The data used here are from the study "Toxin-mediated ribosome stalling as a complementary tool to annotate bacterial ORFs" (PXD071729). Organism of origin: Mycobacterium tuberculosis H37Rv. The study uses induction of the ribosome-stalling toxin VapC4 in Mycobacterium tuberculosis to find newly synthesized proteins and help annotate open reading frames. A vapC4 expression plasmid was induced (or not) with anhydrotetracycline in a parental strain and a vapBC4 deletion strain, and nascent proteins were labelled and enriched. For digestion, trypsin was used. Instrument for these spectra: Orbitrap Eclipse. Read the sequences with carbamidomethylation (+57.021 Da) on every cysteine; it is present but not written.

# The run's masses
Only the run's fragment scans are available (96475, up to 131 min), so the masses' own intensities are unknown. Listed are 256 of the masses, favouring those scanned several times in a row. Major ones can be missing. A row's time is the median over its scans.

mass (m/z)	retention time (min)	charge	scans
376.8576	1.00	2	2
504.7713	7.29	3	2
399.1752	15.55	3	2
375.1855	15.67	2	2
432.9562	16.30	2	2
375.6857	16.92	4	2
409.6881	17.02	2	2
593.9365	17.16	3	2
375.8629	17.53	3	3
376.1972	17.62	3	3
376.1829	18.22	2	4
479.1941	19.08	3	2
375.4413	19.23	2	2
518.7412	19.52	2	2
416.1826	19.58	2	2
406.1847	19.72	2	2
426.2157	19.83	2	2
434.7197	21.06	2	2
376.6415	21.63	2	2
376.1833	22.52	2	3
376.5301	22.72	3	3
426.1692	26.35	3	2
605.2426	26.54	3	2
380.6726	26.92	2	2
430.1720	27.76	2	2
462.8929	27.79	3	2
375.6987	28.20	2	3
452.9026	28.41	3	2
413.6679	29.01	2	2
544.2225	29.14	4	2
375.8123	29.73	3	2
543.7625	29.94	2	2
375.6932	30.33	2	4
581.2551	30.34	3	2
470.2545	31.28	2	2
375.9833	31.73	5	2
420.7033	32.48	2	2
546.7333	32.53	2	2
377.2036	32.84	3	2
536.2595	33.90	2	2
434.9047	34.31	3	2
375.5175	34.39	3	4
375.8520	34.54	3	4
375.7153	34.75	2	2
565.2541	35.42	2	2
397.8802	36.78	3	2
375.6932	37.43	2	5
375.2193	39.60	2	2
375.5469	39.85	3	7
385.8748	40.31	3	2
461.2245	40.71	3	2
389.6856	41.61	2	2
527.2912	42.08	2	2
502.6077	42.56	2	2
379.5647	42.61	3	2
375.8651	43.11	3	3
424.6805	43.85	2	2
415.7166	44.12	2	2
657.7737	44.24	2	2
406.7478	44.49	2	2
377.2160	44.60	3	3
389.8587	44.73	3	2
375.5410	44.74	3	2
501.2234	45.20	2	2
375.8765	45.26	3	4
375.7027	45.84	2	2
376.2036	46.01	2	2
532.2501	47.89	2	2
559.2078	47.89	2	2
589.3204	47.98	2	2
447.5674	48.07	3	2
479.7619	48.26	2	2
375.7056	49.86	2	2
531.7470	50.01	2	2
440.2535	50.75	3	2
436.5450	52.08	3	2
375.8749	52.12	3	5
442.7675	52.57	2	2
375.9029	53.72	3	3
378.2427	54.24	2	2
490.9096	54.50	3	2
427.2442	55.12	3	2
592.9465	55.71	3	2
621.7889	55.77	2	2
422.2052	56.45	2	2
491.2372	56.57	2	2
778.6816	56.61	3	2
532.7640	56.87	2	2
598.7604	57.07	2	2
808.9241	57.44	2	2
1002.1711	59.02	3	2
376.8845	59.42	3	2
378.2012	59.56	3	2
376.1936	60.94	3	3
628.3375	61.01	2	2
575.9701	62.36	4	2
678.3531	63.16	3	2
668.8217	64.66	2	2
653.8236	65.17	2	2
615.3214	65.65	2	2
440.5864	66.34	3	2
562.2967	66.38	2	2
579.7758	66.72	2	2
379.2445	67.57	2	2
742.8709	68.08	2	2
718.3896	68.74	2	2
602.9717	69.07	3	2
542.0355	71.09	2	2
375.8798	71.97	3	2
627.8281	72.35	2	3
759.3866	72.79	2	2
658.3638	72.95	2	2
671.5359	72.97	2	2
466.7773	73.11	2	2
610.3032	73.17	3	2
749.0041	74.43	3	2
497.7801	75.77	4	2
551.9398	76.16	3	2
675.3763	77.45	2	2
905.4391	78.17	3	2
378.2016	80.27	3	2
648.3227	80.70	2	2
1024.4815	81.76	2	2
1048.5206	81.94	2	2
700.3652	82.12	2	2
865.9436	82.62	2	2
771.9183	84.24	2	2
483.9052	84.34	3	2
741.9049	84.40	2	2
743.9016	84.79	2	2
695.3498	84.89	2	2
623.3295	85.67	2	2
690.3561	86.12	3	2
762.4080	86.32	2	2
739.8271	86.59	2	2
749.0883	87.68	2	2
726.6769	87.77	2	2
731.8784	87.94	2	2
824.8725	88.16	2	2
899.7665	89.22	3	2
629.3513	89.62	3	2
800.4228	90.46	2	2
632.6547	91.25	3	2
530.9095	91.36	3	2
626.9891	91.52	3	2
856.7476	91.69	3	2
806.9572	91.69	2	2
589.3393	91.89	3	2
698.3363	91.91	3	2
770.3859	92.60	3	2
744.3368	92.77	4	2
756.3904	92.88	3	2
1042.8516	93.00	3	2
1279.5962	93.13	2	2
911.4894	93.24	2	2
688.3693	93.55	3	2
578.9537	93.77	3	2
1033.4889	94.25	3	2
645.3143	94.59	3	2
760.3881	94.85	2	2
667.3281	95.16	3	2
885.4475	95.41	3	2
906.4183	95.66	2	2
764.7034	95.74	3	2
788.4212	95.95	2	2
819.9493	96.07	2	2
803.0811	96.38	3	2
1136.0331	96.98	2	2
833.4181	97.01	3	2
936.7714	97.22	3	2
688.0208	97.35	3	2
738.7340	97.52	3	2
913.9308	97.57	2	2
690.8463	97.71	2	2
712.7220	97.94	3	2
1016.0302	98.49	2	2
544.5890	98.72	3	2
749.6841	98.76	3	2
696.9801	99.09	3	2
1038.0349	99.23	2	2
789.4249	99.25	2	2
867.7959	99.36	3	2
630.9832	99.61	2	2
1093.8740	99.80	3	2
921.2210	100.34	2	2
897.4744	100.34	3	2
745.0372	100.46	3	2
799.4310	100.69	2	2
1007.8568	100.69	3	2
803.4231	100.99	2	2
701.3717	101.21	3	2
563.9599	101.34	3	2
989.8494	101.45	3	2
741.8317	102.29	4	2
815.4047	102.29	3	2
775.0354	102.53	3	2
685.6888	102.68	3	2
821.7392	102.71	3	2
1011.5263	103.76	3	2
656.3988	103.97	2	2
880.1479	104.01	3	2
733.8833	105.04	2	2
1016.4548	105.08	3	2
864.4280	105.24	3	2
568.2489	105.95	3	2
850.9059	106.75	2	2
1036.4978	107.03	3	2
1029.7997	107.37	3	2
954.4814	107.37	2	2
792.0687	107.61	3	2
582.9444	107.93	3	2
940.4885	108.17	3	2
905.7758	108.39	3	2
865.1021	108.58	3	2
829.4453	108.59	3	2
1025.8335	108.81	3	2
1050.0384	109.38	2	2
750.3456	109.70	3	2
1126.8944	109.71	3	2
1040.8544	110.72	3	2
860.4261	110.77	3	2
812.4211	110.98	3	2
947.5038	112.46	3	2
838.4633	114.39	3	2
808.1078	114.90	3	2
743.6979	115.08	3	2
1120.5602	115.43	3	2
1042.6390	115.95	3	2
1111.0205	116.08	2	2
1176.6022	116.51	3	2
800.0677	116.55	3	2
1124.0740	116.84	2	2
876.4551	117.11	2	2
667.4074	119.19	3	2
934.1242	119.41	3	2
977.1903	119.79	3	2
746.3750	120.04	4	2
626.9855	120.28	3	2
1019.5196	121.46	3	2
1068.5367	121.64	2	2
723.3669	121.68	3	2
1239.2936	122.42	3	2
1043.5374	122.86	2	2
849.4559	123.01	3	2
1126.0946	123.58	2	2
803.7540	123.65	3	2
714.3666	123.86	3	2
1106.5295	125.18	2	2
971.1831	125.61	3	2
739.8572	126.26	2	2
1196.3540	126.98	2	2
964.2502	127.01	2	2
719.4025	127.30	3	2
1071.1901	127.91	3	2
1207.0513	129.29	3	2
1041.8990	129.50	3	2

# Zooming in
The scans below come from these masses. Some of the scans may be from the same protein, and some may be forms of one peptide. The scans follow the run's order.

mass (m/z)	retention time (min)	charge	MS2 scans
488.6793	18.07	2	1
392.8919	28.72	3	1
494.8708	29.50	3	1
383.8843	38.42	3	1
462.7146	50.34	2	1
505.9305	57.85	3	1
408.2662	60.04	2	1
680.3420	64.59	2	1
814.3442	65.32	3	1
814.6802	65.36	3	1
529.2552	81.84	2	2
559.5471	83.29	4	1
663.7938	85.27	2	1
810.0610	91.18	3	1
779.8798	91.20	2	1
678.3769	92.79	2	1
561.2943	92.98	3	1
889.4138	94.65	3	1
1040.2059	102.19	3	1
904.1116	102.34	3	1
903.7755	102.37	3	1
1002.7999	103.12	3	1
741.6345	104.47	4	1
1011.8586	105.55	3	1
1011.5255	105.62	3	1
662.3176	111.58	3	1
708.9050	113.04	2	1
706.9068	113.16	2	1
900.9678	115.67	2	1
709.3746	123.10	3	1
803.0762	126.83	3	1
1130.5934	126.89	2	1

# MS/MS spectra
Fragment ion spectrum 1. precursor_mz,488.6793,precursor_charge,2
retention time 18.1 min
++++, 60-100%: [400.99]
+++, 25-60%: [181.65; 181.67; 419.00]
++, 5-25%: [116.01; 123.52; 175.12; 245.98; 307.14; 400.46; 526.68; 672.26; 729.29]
Putative peptide: SCGYSDCK (0.90)
Source protein: Protein Rv1269c (Rv1269c, P9WM45)
Interpreted peaks:
- 307.14: y2
- 672.26: y5
- 729.29: y6

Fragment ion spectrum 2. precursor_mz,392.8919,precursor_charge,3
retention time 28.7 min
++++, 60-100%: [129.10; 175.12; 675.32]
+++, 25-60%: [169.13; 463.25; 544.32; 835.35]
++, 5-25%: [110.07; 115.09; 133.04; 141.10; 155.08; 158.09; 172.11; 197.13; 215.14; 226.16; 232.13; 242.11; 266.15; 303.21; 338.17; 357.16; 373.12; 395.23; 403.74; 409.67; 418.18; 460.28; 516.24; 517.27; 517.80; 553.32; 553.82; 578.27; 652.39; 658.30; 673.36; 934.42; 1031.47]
Putative peptide: AADLHQRPLR (0.99)
Source protein: D-glycerol 3-phosphate phosphatase (Rv1692, O33194)
Interpreted peaks:
- 110.07: imm. H
- 115.09: a2
- 158.09: y1-NH3
- 175.12: y1
- 395.23: y6-NH3++
- 403.74: y6++
- 460.28: y7++
- 517.80: y8++
- 553.32: y9++
- 652.39: y5-NH3
Probably co-isolated: APKPGSPVCPDCKR (4+, m/z 392.95): y2 303.21, y3 463.25, y4 578.27, y5 675.32, y6 835.35, y8 1031.47

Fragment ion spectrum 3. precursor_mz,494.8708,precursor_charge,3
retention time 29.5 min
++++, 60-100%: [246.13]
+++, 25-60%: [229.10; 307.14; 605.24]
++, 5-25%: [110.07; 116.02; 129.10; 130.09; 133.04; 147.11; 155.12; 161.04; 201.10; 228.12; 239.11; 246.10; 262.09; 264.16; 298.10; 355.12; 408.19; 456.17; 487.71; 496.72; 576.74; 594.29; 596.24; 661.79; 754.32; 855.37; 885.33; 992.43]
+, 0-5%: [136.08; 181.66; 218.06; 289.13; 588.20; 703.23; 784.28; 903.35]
Putative peptide: CIGCHTCSVTCK (0.99)
Source protein: Probable respiratory nitrate reductase (Beta chain) NarH (narH, O06560)
Interpreted peaks:
- 110.07: imm. H
- 129.10: y1-H2O
- 130.09: y1-NH3
- 133.04: a1
- 147.11: y1
- 218.06: int. GC
- 239.11: int. HT
- 246.13: a2
- 262.09: int. TC
- 289.13: y2-H2O
- 298.10: int. CH
- 307.14: y2
- 355.12: int. GCH
- 408.19: y3
- 456.17: int. GCHT
- 487.71: y8-H2O++
- 496.72: y8++
- 576.74: y9++
- 594.29: y5
- 596.24: y10-H2O++
- 605.24: y10++
- 661.79: y11++
- 754.32: y6
- 855.37: y7
- 992.43: y8

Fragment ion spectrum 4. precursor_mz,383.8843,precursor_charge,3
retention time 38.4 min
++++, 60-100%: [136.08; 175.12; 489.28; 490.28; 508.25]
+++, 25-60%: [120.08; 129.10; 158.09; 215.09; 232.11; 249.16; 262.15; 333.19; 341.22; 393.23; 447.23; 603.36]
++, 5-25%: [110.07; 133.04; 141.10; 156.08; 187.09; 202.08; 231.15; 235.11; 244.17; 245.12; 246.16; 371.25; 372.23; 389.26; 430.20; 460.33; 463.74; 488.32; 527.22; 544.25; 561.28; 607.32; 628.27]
Putative peptide: KLFVTNNASR (0.99)
Source protein: D-glycerol 3-phosphate phosphatase (Rv1692, O33194)
Interpreted peaks:
- 120.08: imm. F
- 158.09: y1-NH3
- 175.12: y1
- 245.12: y2-NH3
- 262.15: y2
- 333.19: y3
- 371.25: b3-H2O
- 372.23: b3-NH3
- 389.26: b3
- 430.20: y4-NH3
- 447.23: y4
- 460.33: a4
- 488.32: b4
- 544.25: y5-NH3
- 561.28: y5

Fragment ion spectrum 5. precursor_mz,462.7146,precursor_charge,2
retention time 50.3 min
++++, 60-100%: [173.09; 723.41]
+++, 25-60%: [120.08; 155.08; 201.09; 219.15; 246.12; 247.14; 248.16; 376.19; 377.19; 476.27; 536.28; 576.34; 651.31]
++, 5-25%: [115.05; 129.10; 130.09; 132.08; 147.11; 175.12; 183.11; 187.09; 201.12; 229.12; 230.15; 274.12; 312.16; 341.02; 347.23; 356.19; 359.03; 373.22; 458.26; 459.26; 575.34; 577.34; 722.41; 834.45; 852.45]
Putative peptide: SWDYPTR (0.99)
Source protein: Protein Rv1269c (Rv1269c, P9WM45)
Interpreted peaks:
- 175.12: y1
- 246.12: a2
- 274.12: b2
- 356.19: y3-NH3
- 373.22: y3
- 536.28: y4
- 651.31: y5

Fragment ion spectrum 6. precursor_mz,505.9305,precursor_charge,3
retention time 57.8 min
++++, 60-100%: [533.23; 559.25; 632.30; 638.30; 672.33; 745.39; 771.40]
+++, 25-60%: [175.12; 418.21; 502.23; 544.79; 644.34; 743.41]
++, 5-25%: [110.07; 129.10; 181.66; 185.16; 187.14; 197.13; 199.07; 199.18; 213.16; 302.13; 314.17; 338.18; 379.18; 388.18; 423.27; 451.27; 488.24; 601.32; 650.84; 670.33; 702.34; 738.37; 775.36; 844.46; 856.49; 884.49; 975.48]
Putative peptide: RTEDGIVLVDQDR (0.99)
Source protein: Probable respiratory nitrate reductase (Beta chain) NarH (narH, O06560)
Interpreted peaks:
- 175.12: y1
- 185.16: int. IV-CO
- 213.16: int. IV
- 418.21: y3
- 502.23: b4
- 533.23: y4
- 559.25: b5
- 632.30: y5
- 644.34: a6
- 672.33: b6
- 743.41: a7
- 745.39: y6
- 771.40: b7
- 844.46: y7
- 856.49: a8
- 884.49: b8

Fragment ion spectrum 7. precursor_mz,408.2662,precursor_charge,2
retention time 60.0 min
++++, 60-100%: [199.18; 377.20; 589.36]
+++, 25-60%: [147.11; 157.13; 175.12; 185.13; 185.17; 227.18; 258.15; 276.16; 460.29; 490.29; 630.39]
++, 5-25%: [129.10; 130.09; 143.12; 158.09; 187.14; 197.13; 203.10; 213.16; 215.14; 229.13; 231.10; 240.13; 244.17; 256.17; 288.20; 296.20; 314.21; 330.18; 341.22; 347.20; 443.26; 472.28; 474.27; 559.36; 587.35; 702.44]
Putative peptide: LLVITEK (0.99)
Source protein: Conserved protein (Rv2061c, O86340)
Interpreted peaks:
- 129.10: y1-H2O
- 130.09: y1-NH3
- 147.11: y1
- 185.17: int. LV-CO
- 187.14: int. IT-CO
- 197.13: int. IT-H2O
- 199.18: a2
- 203.10: int. TE-CO
- 213.16: int. LV
- 215.14: int. IT
- 227.18: b2
- 231.10: int. TE
- 258.15: y2-H2O
- 276.16: y2
- 296.20: int. VIT-H2O
- 314.21: int. VIT
- 377.20: y3
- 472.28: y4-H2O
- 490.29: y4
- 589.36: y5
- 702.44: y6
Probably co-isolated: ALAVLTAR (2+, m/z 407.76): y1 175.12, b2 185.13, b3 256.17, y3 347.20, y4 460.29, y5 559.36, y6 630.39

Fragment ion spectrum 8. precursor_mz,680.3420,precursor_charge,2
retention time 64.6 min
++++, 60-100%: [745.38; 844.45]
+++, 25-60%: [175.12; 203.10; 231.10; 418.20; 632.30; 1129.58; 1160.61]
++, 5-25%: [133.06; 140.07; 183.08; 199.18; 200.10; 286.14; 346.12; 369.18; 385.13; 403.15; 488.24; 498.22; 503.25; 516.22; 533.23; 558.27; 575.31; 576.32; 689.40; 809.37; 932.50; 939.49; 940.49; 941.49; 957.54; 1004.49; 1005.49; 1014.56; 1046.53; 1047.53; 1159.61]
Compared with scan 6, this peptide measures about 156.10 Da lighter. Shared peaks include that scan's y1, y3, y4, y5, y6 and y7. Moved by the same mass: scan 6's b4 to 346.12 (b3 here), b5 to 403.15 (b4 here), b6 to 516.22 (b5 here).
Putative peptide: TEDGIVLVDQDR (0.99)
Source protein: Probable respiratory nitrate reductase (Beta chain) NarH (narH, O06560)
Interpreted peaks:
- 175.12: y1
- 203.10: a2
- 231.10: b2
- 286.14: int. DGI
- 346.12: b3
- 385.13: b4-H2O
- 403.15: b4
- 418.20: y3
- 488.24: a5
- 498.22: b5-H2O
- 516.22: b5
- 533.23: y4
- 632.30: y5
- 745.38: y6
- 844.45: y7
- 957.54: y8
- 1014.56: y9
- 1129.58: y10

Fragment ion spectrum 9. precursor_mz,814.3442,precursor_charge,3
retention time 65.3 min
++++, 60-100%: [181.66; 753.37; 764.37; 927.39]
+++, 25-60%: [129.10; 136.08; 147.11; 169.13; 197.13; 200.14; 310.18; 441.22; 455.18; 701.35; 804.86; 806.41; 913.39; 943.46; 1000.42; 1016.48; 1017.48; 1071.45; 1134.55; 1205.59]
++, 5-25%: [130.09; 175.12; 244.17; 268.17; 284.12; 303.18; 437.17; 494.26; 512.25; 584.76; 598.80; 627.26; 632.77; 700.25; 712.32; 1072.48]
Putative peptide: ICEHCLNPSCVASCPSGAMYK (0.99)
Source protein: Probable respiratory nitrate reductase (Beta chain) NarH (narH, O06560)
Interpreted peaks:
- 129.10: y1-H2O
- 130.09: y1-NH3
- 136.08: imm. Y
- 147.11: y1
- 310.18: y2
- 441.22: y3
- 512.25: y4
- 700.25: b5
- 753.37: y7
- 913.39: y8
- 927.39: b7
- 1000.42: y9
- 1071.45: y10

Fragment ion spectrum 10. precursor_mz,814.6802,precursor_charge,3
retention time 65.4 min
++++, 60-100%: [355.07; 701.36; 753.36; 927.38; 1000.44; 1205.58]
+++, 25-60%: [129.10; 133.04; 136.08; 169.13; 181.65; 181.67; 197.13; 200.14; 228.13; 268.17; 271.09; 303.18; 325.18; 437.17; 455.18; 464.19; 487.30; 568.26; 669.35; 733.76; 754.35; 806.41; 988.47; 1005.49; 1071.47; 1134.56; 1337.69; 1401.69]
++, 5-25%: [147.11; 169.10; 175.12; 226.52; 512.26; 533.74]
Putative peptide: ICEHCLNPSCVASCPSGAMYK isolated at M+1 (0.90)
Source protein: Probable respiratory nitrate reductase (Beta chain) NarH (narH, O06560)
Interpreted peaks:
- 129.10: y1-H2O
- 133.04: imm. C(cam)
- 136.08: imm. Y
- 147.11: y1
- 464.19: b7++
- 512.26: y4
- 753.36: y7
- 927.38: b7
- 1000.44: y9
- 1071.47: y10

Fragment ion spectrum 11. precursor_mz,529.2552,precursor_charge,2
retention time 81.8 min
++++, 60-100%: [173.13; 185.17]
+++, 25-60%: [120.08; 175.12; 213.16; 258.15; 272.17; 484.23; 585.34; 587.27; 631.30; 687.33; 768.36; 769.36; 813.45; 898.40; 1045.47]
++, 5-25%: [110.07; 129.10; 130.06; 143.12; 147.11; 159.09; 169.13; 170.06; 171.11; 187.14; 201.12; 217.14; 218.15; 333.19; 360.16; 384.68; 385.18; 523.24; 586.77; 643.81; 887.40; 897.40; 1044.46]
Putative peptide: VAFDEYWK (0.90)
Source protein: Uncharacterized protein Rv2237 (Rv2237, P9WLH1)
Interpreted peaks:
- 120.08: imm. F
- 129.10: y1-H2O
- 143.12: a2
- 147.11: y1
- 159.09: imm. W
- 171.11: b2
- 333.19: y2
- 887.40: y6
Probably co-isolated: IVSIGAFEHFGHDR (3+, m/z 528.94): y1 175.12, b2 213.16, y4 484.23, y5 631.30, y7 897.40, y8 1044.46

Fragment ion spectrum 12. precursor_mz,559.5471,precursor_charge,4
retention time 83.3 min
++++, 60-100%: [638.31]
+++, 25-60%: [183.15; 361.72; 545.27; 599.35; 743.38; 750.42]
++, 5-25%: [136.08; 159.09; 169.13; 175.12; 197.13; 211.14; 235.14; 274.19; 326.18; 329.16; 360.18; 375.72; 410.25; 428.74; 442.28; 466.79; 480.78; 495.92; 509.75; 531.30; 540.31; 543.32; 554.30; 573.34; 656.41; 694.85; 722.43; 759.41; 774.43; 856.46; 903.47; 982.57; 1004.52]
Putative peptide: DGRPKPVPIWAALDTDRGDR (0.99)
Source protein: Conserved protein (Rv2061c, O86340)
Interpreted peaks:
- 159.09: imm. W
- 169.13: int. PV-CO
- 175.12: y1
- 183.15: int. PI-CO
- 197.13: int. PV
- 211.14: int. PI
- 326.18: b6++
- 329.16: b3
- 360.18: y6++
- 375.72: b7++
- 480.78: b9++
- 495.92: y13+++
- 509.75: y9++
- 545.27: y10++
- 554.30: b5
- 638.31: y11++
- 694.85: y12++
- 722.43: a7
- 743.38: y13++
- 750.42: b7
Probably co-isolated: RLDTLPPGTALTPLGR (3+, m/z 559.99): y4 442.28, y5 543.32, b5 599.35, y6 656.41, y10 982.57

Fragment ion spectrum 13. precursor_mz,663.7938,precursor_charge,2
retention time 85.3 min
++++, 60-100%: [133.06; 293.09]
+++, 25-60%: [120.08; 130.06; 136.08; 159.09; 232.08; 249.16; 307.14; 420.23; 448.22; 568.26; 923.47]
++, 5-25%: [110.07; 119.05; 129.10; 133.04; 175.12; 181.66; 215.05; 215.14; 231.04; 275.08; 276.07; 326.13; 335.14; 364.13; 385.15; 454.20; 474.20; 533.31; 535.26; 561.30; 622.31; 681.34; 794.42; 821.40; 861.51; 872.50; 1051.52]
Putative peptide: LGGGYIDTWACN (0.90)
Source protein: Protein Rv1269c (Rv1269c, P9WM45)
Interpreted peaks:
- 133.04: imm. C(cam)
- 136.08: imm. Y
- 159.09: imm. W
- 275.08: y2-H2O
- 276.07: y2-NH3
- 293.09: y2
- 335.14: int. GGGY
- 364.13: y3
- 420.23: a5
- 448.22: b5
- 474.20: int. DTWA
- 533.31: a6
- 561.30: b6

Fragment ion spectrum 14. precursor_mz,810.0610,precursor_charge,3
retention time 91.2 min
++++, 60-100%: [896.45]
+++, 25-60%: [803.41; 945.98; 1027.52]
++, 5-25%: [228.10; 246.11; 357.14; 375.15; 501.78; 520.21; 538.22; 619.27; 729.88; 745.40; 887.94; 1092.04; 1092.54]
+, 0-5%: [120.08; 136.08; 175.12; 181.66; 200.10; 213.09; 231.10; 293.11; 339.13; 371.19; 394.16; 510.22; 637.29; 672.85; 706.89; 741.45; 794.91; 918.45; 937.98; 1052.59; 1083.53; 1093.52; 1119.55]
Putative peptide: SGTEYVWFNNVETRPGVGYPR (0.99)
Source protein: Probable respiratory nitrate reductase (Beta chain) NarH (narH, O06560)
Interpreted peaks:
- 120.08: imm. F
- 136.08: imm. Y
- 175.12: y1
- 213.09: int. TE-H2O
- 228.10: b3-H2O
- 231.10: int. TE
- 246.11: b3
- 293.11: int. EY
- 357.14: b4-H2O
- 375.15: b4
- 394.16: int. TEY
- 501.78: y9++
- 510.22: a5
- 520.21: b5-H2O
- 538.22: b5
- 619.27: b6-H2O
- 637.29: b6
- 672.85: y12++
- 729.88: y13++
- 745.40: y7
- 803.41: y14++
- 887.94: y15-NH3++
- 896.45: y15++
- 945.98: y16++
- 1027.52: y17++
- 1083.53: y18-NH3++
- 1092.04: y18++
- 1092.54: y18++ 13C

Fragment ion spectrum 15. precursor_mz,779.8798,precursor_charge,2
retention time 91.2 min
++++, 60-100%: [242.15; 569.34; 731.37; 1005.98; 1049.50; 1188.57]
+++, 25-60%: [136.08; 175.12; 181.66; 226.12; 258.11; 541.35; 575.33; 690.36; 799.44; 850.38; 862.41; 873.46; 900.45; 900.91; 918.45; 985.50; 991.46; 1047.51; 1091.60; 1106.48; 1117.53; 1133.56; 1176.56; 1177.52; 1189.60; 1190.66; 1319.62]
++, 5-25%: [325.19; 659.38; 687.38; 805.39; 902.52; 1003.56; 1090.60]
Putative peptide: AEGIADEWIEAAQR (0.90)
Source protein: Probable respiratory nitrate reductase (Beta chain) NarH (narH, O06560)
Interpreted peaks:
- 175.12: y1
- 258.11: b3
- 687.38: y6
- 873.46: y7
- 1117.53: y9
- 1188.57: y10
Probably co-isolated: LQSPLAEGSHADGSAIDDTWLR (3+, m/z 780.38): b2 242.15, y4 575.33, y5 690.36, y6 805.39, y10 1133.56, y12 1319.62

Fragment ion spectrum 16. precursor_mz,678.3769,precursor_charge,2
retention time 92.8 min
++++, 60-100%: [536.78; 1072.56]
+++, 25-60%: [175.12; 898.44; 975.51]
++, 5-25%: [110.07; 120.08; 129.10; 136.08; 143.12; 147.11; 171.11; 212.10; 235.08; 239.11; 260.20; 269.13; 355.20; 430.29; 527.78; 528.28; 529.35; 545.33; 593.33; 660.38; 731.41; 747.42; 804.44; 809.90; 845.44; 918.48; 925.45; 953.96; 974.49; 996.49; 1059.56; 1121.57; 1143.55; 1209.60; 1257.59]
Putative peptide: GLLPGNGSMVAALR (0.99)
Source protein: D-glycerol 3-phosphate phosphatase (Rv1692, O33194)
Interpreted peaks:
- 143.12: a2
- 171.11: b2
- 175.12: y1
- 269.13: int. PGN
- 527.78: y11-H2O++
- 528.28: y11-NH3++
- 529.35: y5
- 536.78: y11++
- 593.33: y12++
- 660.38: y6
- 747.42: y7
- 804.44: y8
- 918.48: y9
- 975.51: y10
- 1072.56: y11

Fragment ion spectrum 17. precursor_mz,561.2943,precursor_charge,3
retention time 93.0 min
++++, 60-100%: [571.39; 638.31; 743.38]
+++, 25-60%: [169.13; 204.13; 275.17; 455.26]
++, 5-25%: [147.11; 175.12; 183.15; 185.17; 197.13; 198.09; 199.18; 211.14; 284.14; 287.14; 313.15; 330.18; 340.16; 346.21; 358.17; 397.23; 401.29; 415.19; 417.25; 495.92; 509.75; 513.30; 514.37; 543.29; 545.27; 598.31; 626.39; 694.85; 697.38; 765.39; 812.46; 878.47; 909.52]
Against scan 12, the neutral mass is about 553.30 Da lighter. The peaks in common include that scan's y1, y9++, y10++, y11++, y12++, y13++ and y13+++. Moved by the same mass: scan 12's b7 to 197.13 (b2 here).
Putative peptide: PVPIWAALDTDRGDR (0.90)
Source protein: Conserved protein (Rv2061c, O86340)
Interpreted peaks:
- 169.13: a2
- 175.12: y1
- 197.13: b2
- 397.23: int. PIW
- 495.92: y13+++
- 509.75: y9++
- 545.27: y10++
- 638.31: y11++
- 694.85: y12++
- 743.38: y13++

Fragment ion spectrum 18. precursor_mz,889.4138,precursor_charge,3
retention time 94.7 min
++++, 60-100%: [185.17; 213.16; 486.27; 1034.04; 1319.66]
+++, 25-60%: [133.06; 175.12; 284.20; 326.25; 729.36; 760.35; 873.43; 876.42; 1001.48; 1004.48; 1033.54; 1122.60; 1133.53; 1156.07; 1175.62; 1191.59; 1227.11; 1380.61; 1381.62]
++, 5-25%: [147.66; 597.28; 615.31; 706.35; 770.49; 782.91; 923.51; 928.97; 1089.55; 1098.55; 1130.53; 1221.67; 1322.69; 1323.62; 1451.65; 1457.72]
Putative peptide: ETQPHIPESVGMTEEQIYQMYR (0.90)
Source protein: Probable respiratory nitrate reductase (Beta chain) NarH (narH, O06560)
Interpreted peaks:
- 175.12: y1
- 597.28: y4
- 706.35: b6
- 760.35: y5
- 873.43: y6
- 1001.48: y7
- 1130.53: y8

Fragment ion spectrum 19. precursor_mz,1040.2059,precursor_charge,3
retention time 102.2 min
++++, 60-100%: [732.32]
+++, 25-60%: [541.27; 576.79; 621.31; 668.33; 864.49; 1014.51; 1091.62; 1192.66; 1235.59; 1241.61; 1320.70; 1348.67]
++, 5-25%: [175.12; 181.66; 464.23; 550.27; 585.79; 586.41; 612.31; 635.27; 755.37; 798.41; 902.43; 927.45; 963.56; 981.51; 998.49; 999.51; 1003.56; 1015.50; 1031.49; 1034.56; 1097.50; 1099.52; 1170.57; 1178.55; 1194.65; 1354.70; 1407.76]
Putative peptide: GRPTSEAVEATAAILDESQTGAVYDAIVKR (0.99)
Source protein: Conserved protein (Rv2061c, O86340)
Interpreted peaks:
- 175.12: y1
- 464.23: b9++
- 541.27: b11-H2O++
- 550.27: b11++
- 576.79: b12-H2O++
- 585.79: b12++
- 586.41: y5
- 612.31: b13-H2O++
- 621.31: b13++
- 798.41: b8
- 864.49: y7
- 927.45: b9
- 963.56: y8
- 998.49: b10
- 1091.62: y10
- 1099.52: b11
- 1170.57: b12
- 1192.66: y11
- 1241.61: b13
- 1354.70: b14
- 1407.76: y13

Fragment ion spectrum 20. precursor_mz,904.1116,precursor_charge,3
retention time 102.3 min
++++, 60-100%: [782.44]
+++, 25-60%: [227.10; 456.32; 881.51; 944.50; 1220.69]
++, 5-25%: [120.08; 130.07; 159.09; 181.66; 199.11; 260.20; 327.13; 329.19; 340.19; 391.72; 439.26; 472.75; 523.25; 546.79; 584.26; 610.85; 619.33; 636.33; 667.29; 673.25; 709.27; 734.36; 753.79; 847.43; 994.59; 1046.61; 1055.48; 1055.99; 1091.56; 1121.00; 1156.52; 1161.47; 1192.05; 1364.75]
Putative peptide: VSWGSNWDDNLAGSPEIVPNDPVLK isolated at M+1 (0.90)
Source protein: Probable respiratory nitrate reductase (Beta chain) NarH (narH, O06560)
Interpreted peaks:
- 159.09: imm. W
- 199.11: int. PE-CO
- 227.10: int. PE
- 260.20: y2
- 327.13: int. PND
- 329.19: int. LAGS
- 340.19: int. PEI
- 391.72: y7++
- 439.26: int. PEIV
- 456.32: y4
- 523.25: int. PNDPV
- 610.85: y11++
- 636.33: int. PNDPVL
- 782.44: y7
- 881.51: y8
- 994.59: y9
- 1161.47: b10
- 1220.69: y11
- 1364.75: y13

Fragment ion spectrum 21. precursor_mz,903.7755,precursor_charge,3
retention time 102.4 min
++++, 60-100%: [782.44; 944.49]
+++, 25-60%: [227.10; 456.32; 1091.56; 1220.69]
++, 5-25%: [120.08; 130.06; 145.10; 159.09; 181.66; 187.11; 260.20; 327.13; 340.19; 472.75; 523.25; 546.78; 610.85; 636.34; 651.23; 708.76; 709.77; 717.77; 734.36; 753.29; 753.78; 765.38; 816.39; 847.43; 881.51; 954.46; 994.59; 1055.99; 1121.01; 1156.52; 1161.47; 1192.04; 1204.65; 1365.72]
Putative peptide: VSWGSNWDDNLAGSPEIVPNDPVLK (0.90)
Source protein: Probable respiratory nitrate reductase (Beta chain) NarH (narH, O06560)
Interpreted peaks:
- 159.09: imm. W
- 187.11: b2
- 260.20: y2
- 327.13: int. PND
- 340.19: int. PEI
- 456.32: y4
- 523.25: int. PNDPV
- 610.85: y11++
- 636.34: int. PNDPVL
- 782.44: y7
- 881.51: y8
- 994.59: y9
- 1161.47: b10
- 1220.69: y11

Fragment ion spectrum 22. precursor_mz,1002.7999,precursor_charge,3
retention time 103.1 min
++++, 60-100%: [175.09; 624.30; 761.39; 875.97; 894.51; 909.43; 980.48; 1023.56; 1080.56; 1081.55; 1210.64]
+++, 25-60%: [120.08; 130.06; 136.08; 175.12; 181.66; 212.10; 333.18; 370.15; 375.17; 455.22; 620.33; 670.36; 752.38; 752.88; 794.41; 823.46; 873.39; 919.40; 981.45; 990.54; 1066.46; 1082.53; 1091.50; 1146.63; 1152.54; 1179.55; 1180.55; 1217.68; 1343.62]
Putative peptide: YFVDQHEFLYGPLEDATADAVYQDAK isolated at M+1 (0.90)
Source protein: Uncharacterized protein Rv2237 (Rv2237, P9WLH1)
Interpreted peaks:
- 120.08: imm. F
- 136.08: imm. Y
- 333.18: y3
- 455.22: y8++
- 624.30: y5
- 794.41: y7
- 909.43: y8
- 919.40: b7
- 980.48: y9
- 1066.46: b8
- 1152.54: y11
- 1179.55: b9
- 1180.55: b9 13C

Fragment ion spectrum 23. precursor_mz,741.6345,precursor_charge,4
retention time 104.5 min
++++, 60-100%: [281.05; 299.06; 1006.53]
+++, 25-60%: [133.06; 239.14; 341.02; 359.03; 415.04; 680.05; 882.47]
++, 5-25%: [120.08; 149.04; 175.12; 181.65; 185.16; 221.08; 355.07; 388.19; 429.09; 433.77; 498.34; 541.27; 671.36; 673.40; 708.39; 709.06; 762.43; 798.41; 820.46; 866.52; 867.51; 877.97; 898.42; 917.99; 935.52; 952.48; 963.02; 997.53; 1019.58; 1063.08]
Putative peptide: GRPTSEAVEATAAILDESQTGAVYDAIVK isolated at M+1 (0.60); or anything else (0.40)
Source protein: Conserved protein (Rv2061c, O86340), if the peptide is right
Interpreted peaks:
- 541.27: b11-H2O++
- 708.39: y6
- 798.41: b8
- 935.52: y9

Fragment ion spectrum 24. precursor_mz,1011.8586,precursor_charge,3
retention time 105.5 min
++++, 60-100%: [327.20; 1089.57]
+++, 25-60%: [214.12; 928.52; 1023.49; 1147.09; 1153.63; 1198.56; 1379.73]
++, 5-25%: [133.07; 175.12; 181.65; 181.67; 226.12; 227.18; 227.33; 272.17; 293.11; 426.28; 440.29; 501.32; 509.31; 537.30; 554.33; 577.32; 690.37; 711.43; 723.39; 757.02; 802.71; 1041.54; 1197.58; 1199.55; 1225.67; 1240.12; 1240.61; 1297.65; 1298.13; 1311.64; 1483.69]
Putative peptide: VNLLNWDPNGAAAGLFPEPQPSKDVVQR isolated at M+1 (0.90)
Source protein: Probable respiratory nitrate reductase (Beta chain) NarH (narH, O06560)
Interpreted peaks:
- 175.12: y1
- 214.12: b2
- 226.12: int. PQ
- 227.18: int. LL
- 327.20: b3
- 440.29: b4
- 501.32: y4
- 554.33: b5
- 577.32: y10++
- 690.37: y12++
- 928.52: y8
- 1089.57: y21++
- 1147.09: y22++
- 1153.63: y10
- 1240.12: y23++
- 1379.73: y12

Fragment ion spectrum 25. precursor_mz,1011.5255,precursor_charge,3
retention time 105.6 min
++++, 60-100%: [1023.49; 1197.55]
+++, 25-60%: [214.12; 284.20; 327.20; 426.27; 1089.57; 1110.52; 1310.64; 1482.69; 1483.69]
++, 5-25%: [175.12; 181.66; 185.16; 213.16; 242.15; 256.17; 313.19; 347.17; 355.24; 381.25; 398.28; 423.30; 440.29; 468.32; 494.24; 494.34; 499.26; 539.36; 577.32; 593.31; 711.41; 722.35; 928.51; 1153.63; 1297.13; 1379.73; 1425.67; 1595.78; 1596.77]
Putative peptide: VNLLNWDPNGAAAGLFPEPQPSKDVVQR (0.90)
Source protein: Probable respiratory nitrate reductase (Beta chain) NarH (narH, O06560)
Interpreted peaks:
- 175.12: y1
- 214.12: b2
- 242.15: int. AGL
- 313.19: int. PSK
- 327.20: b3
- 440.29: b4
- 577.32: y10++
- 928.51: y8
- 1089.57: y21++
- 1153.63: y10
- 1297.13: y24++
- 1379.73: y12
Probably co-isolated: LVAAALGDISSPGFEVFGDR (2+, m/z 1011.02): b2 213.16, b3 284.20, y3 347.17, b4 355.24, b5 426.27, y4 494.24, b6 539.36, y5 593.31, b8 711.41, y6 722.35, y9 1023.49, y10 1110.52, y11 1197.55, y12 1310.64, y13 1425.67, y14 1482.69

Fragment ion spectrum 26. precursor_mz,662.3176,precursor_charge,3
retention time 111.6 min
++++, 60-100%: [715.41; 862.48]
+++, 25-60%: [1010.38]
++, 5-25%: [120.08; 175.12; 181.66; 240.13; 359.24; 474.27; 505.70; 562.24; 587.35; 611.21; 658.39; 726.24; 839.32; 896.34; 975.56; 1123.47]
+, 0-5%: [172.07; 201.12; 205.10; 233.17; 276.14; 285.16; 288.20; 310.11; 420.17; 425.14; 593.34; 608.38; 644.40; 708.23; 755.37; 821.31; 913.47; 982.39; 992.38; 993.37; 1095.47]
Putative peptide: DGHDGEDLGNLFGALDALR (0.99)
Source protein: Probable respiratory nitrate reductase (Beta chain) NarH (narH, O06560)
Interpreted peaks:
- 120.08: imm. F
- 172.07: int. GN
- 175.12: y1
- 205.10: int. FG
- 276.14: int. FGA
- 285.16: int. LGN
- 288.20: y2
- 310.11: b3
- 359.24: y3
- 420.17: b8++
- 425.14: b4
- 474.27: y4
- 505.70: b10++
- 562.24: b11++
- 587.35: y5
- 611.21: b6
- 658.39: y6
- 715.41: y7
- 726.24: b7
- 821.31: b8-H2O
- 839.32: b8
- 862.48: y8
- 896.34: b9
- 975.56: y9
- 982.39: a10
- 992.38: b10-H2O
- 993.37: b10-NH3
- 1010.38: b10
- 1095.47: a11
- 1123.47: b11

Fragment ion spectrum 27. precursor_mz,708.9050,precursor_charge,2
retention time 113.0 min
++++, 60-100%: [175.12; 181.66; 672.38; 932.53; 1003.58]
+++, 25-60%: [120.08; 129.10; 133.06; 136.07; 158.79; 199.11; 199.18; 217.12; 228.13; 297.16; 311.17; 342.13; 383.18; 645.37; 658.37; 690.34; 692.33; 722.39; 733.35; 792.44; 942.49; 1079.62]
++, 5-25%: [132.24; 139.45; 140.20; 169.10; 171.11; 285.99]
Putative peptide: GVASVAFLPW[+3.9949]PLR (0.35); or anything else (0.65)
Source protein: Uncharacterized protein Rv2237 (Rv2237, P9WLH1), if the peptide is right
Interpreted peaks:
- 120.08: imm. F
- 129.10: a2
- 175.12: y1
- 228.13: b3
- 297.16: b4-H2O
- 672.38: y5
- 932.53: y7
- 1003.58: y8

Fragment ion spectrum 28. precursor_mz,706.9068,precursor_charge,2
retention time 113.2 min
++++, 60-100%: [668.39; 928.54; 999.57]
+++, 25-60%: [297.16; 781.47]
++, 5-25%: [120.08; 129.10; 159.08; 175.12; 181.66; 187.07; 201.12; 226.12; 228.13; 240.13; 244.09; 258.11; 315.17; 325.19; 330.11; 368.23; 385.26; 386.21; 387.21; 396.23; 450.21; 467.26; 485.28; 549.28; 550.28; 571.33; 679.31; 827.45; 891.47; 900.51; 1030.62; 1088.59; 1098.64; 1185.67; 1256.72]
Putative peptide: GVASVAFLPWPLR (0.99)
Source protein: Uncharacterized protein Rv2237 (Rv2237, P9WLH1)
Interpreted peaks:
- 120.08: imm. F
- 129.10: a2
- 159.08: int. AS
- 175.12: y1
- 228.13: b3
- 297.16: b4-H2O
- 315.17: b4
- 368.23: y3-NH3
- 385.26: y3
- 396.23: b5-H2O
- 467.26: b6-H2O
- 571.33: y4
- 668.39: y5
- 781.47: y6
- 928.54: y7
- 999.57: y8
- 1098.64: y9
- 1185.67: y10
- 1256.72: y11

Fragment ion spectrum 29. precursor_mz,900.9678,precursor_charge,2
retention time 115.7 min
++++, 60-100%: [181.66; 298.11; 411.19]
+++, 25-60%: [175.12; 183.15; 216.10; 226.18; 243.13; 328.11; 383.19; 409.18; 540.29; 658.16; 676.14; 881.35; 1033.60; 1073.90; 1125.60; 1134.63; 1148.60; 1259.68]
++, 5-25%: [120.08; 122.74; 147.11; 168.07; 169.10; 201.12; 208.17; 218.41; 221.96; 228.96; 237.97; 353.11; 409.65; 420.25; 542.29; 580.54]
Putative peptide: unknown

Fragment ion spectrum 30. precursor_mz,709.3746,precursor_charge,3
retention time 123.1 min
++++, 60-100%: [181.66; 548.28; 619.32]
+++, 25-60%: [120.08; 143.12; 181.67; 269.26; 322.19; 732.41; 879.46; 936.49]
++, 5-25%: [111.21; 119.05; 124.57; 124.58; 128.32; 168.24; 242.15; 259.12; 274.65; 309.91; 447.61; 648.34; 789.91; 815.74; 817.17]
Putative peptide: AVAGPFNLFATTGFLAPEFR (0.90)
Source protein: Uncharacterized protein Rv2237 (Rv2237, P9WLH1)
Interpreted peaks:
- 120.08: imm. F
- 143.12: a2
- 242.15: b3
- 274.65: y4++
- 322.19: y2
- 548.28: y4
- 619.32: y5
- 732.41: y6
- 879.46: y7
- 936.49: y8

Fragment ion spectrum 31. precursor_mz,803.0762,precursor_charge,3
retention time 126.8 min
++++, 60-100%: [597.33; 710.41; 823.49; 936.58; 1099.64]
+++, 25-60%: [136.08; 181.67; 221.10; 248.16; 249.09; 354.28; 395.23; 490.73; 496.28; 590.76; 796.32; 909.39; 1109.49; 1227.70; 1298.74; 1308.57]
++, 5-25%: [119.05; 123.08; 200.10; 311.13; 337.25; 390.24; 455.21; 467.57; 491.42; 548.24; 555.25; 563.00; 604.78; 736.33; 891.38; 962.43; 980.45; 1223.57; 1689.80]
Putative peptide: M[+15.9949]TPTFSDLAEAQYLLLTTFTK (0.99)
Source protein: Conserved protein (Rv2061c, O86340)
Interpreted peaks:
- 136.08: imm. Y
- 200.10: int. AQ
- 221.10: a2
- 248.16: y2
- 249.09: b2
- 395.23: y3
- 496.28: y4
- 597.33: y5
- 710.41: y6
- 796.32: b7
- 823.49: y7
- 891.38: b8-H2O
- 936.58: y8
- 962.43: b9-H2O
- 980.45: b9
- 1099.64: y9
- 1109.49: b10
- 1227.70: y10
- 1298.74: y11
- 1308.57: b12

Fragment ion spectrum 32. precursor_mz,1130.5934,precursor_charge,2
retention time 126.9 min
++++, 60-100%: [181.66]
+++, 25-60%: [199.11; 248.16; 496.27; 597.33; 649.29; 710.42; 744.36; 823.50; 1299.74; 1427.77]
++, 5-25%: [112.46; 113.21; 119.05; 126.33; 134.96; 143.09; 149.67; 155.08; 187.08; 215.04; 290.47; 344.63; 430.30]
Against scan 31, this peptide measures about 147.03 Da lighter. Recurring here: that scan's y2, y4, y5, y6 and y7. Shifted by that mass: that scan's b7 to 649.29 (b6 here).
Putative peptide: TPTFSDLAEAQYLLLTTFTK (0.90)
Source protein: Conserved protein (Rv2061c, O86340)
Interpreted peaks:
- 199.11: b2
- 248.16: y2
- 496.27: y4
- 597.33: y5
- 649.29: b6
- 710.42: y6
- 744.36: b7-H2O
- 823.50: y7
- 1427.77: y12

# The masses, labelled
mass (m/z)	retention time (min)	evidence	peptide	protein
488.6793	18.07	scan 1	SCGYSDCK	Rv1269c
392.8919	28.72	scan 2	AADLHQRPLR	Rv1692
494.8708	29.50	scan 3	CIGCHTCSVTCK	narH
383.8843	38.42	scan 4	KLFVTNNASR	Rv1692
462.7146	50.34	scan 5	SWDYPTR	Rv1269c
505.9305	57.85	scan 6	RTEDGIVLVDQDR	narH
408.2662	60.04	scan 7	LLVITEK	Conserved protein (O86340)
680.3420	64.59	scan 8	TEDGIVLVDQDR	narH
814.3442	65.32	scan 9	ICEHCLNPSCVASCPSGAMYK	narH
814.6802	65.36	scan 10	ICEHCLNPSCVASCPSGAMYK isolated at M+1	narH
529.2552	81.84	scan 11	VAFDEYWK	Rv2237
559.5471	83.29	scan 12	DGRPKPVPIWAALDTDRGDR	Conserved protein (O86340)
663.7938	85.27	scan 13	LGGGYIDTWACN	Rv1269c
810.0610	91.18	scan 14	SGTEYVWFNNVETRPGVGYPR	narH
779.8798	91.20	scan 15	AEGIADEWIEAAQR	narH
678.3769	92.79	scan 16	GLLPGNGSMVAALR	Rv1692
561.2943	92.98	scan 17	PVPIWAALDTDRGDR	Conserved protein (O86340)
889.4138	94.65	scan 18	ETQPHIPESVGMTEEQIYQMYR	narH
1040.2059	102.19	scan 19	GRPTSEAVEATAAILDESQTGAVYDAIVKR	Conserved protein (O86340)
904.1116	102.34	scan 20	VSWGSNWDDNLAGSPEIVPNDPVLK isolated at M+1	narH
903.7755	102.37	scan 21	VSWGSNWDDNLAGSPEIVPNDPVLK	narH
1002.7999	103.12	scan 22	YFVDQHEFLYGPLEDATADAVYQDAK isolated at M+1	Rv2237
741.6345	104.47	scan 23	GRPTSEAVEATAAILDESQTGAVYDAIVK isolated at M+1 (uncertain)	Conserved protein (O86340), if the peptide is right
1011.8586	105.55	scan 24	VNLLNWDPNGAAAGLFPEPQPSKDVVQR isolated at M+1	narH
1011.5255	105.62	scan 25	VNLLNWDPNGAAAGLFPEPQPSKDVVQR	narH
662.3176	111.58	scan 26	DGHDGEDLGNLFGALDALR	narH
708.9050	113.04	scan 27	GVASVAFLPW[+3.9949]PLR (only a guess)	Rv2237, if the peptide is right
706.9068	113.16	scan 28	GVASVAFLPWPLR	Rv2237
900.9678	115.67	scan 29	unknown	-
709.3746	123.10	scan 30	AVAGPFNLFATTGFLAPEFR	Rv2237
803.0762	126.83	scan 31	M[+15.9949]TPTFSDLAEAQYLLLTTFTK	Conserved protein (O86340)
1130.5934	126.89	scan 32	TPTFSDLAEAQYLLLTTFTK	Conserved protein (O86340)

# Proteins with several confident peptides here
- Scans 1, 5 and 13: 3 peptides of Protein Rv1269c (Rv1269c, P9WM45). These scans cover residues 53-59, 69-76 and 113-124 of its 124 residues.
- Scans 2, 4 and 16: 3 peptides of D-glycerol 3-phosphate phosphatase (Rv1692, O33194). These scans cover residues 40-49, 161-174 and 314-323 of its 353 residues.
- Scans 3, 6, 8, 9, 10, 14, 15, 18, 20, 21, 24, 25 and 26: 10 peptides of Probable respiratory nitrate reductase (Beta chain) NarH (narH, O06560). These scans cover residues 16-27, 34-54, 136-160, 184-217, 315-328, 370-388, 428-449 and 531-558 of its 558 residues.
- Scans 7, 12, 17, 19, 31 and 32: 6 peptides of Conserved protein (Rv2061c, O86340). These scans cover residues 1-48 and 71-100 of its 134 residues. Scan 23 may belong here too.
- Scans 11, 22, 28 and 30: 4 peptides of Uncharacterized protein Rv2237 (Rv2237, P9WLH1). These scans cover residues 99-124, 142-149 and 167-199 of its 255 residues. Scan 27 may belong here too.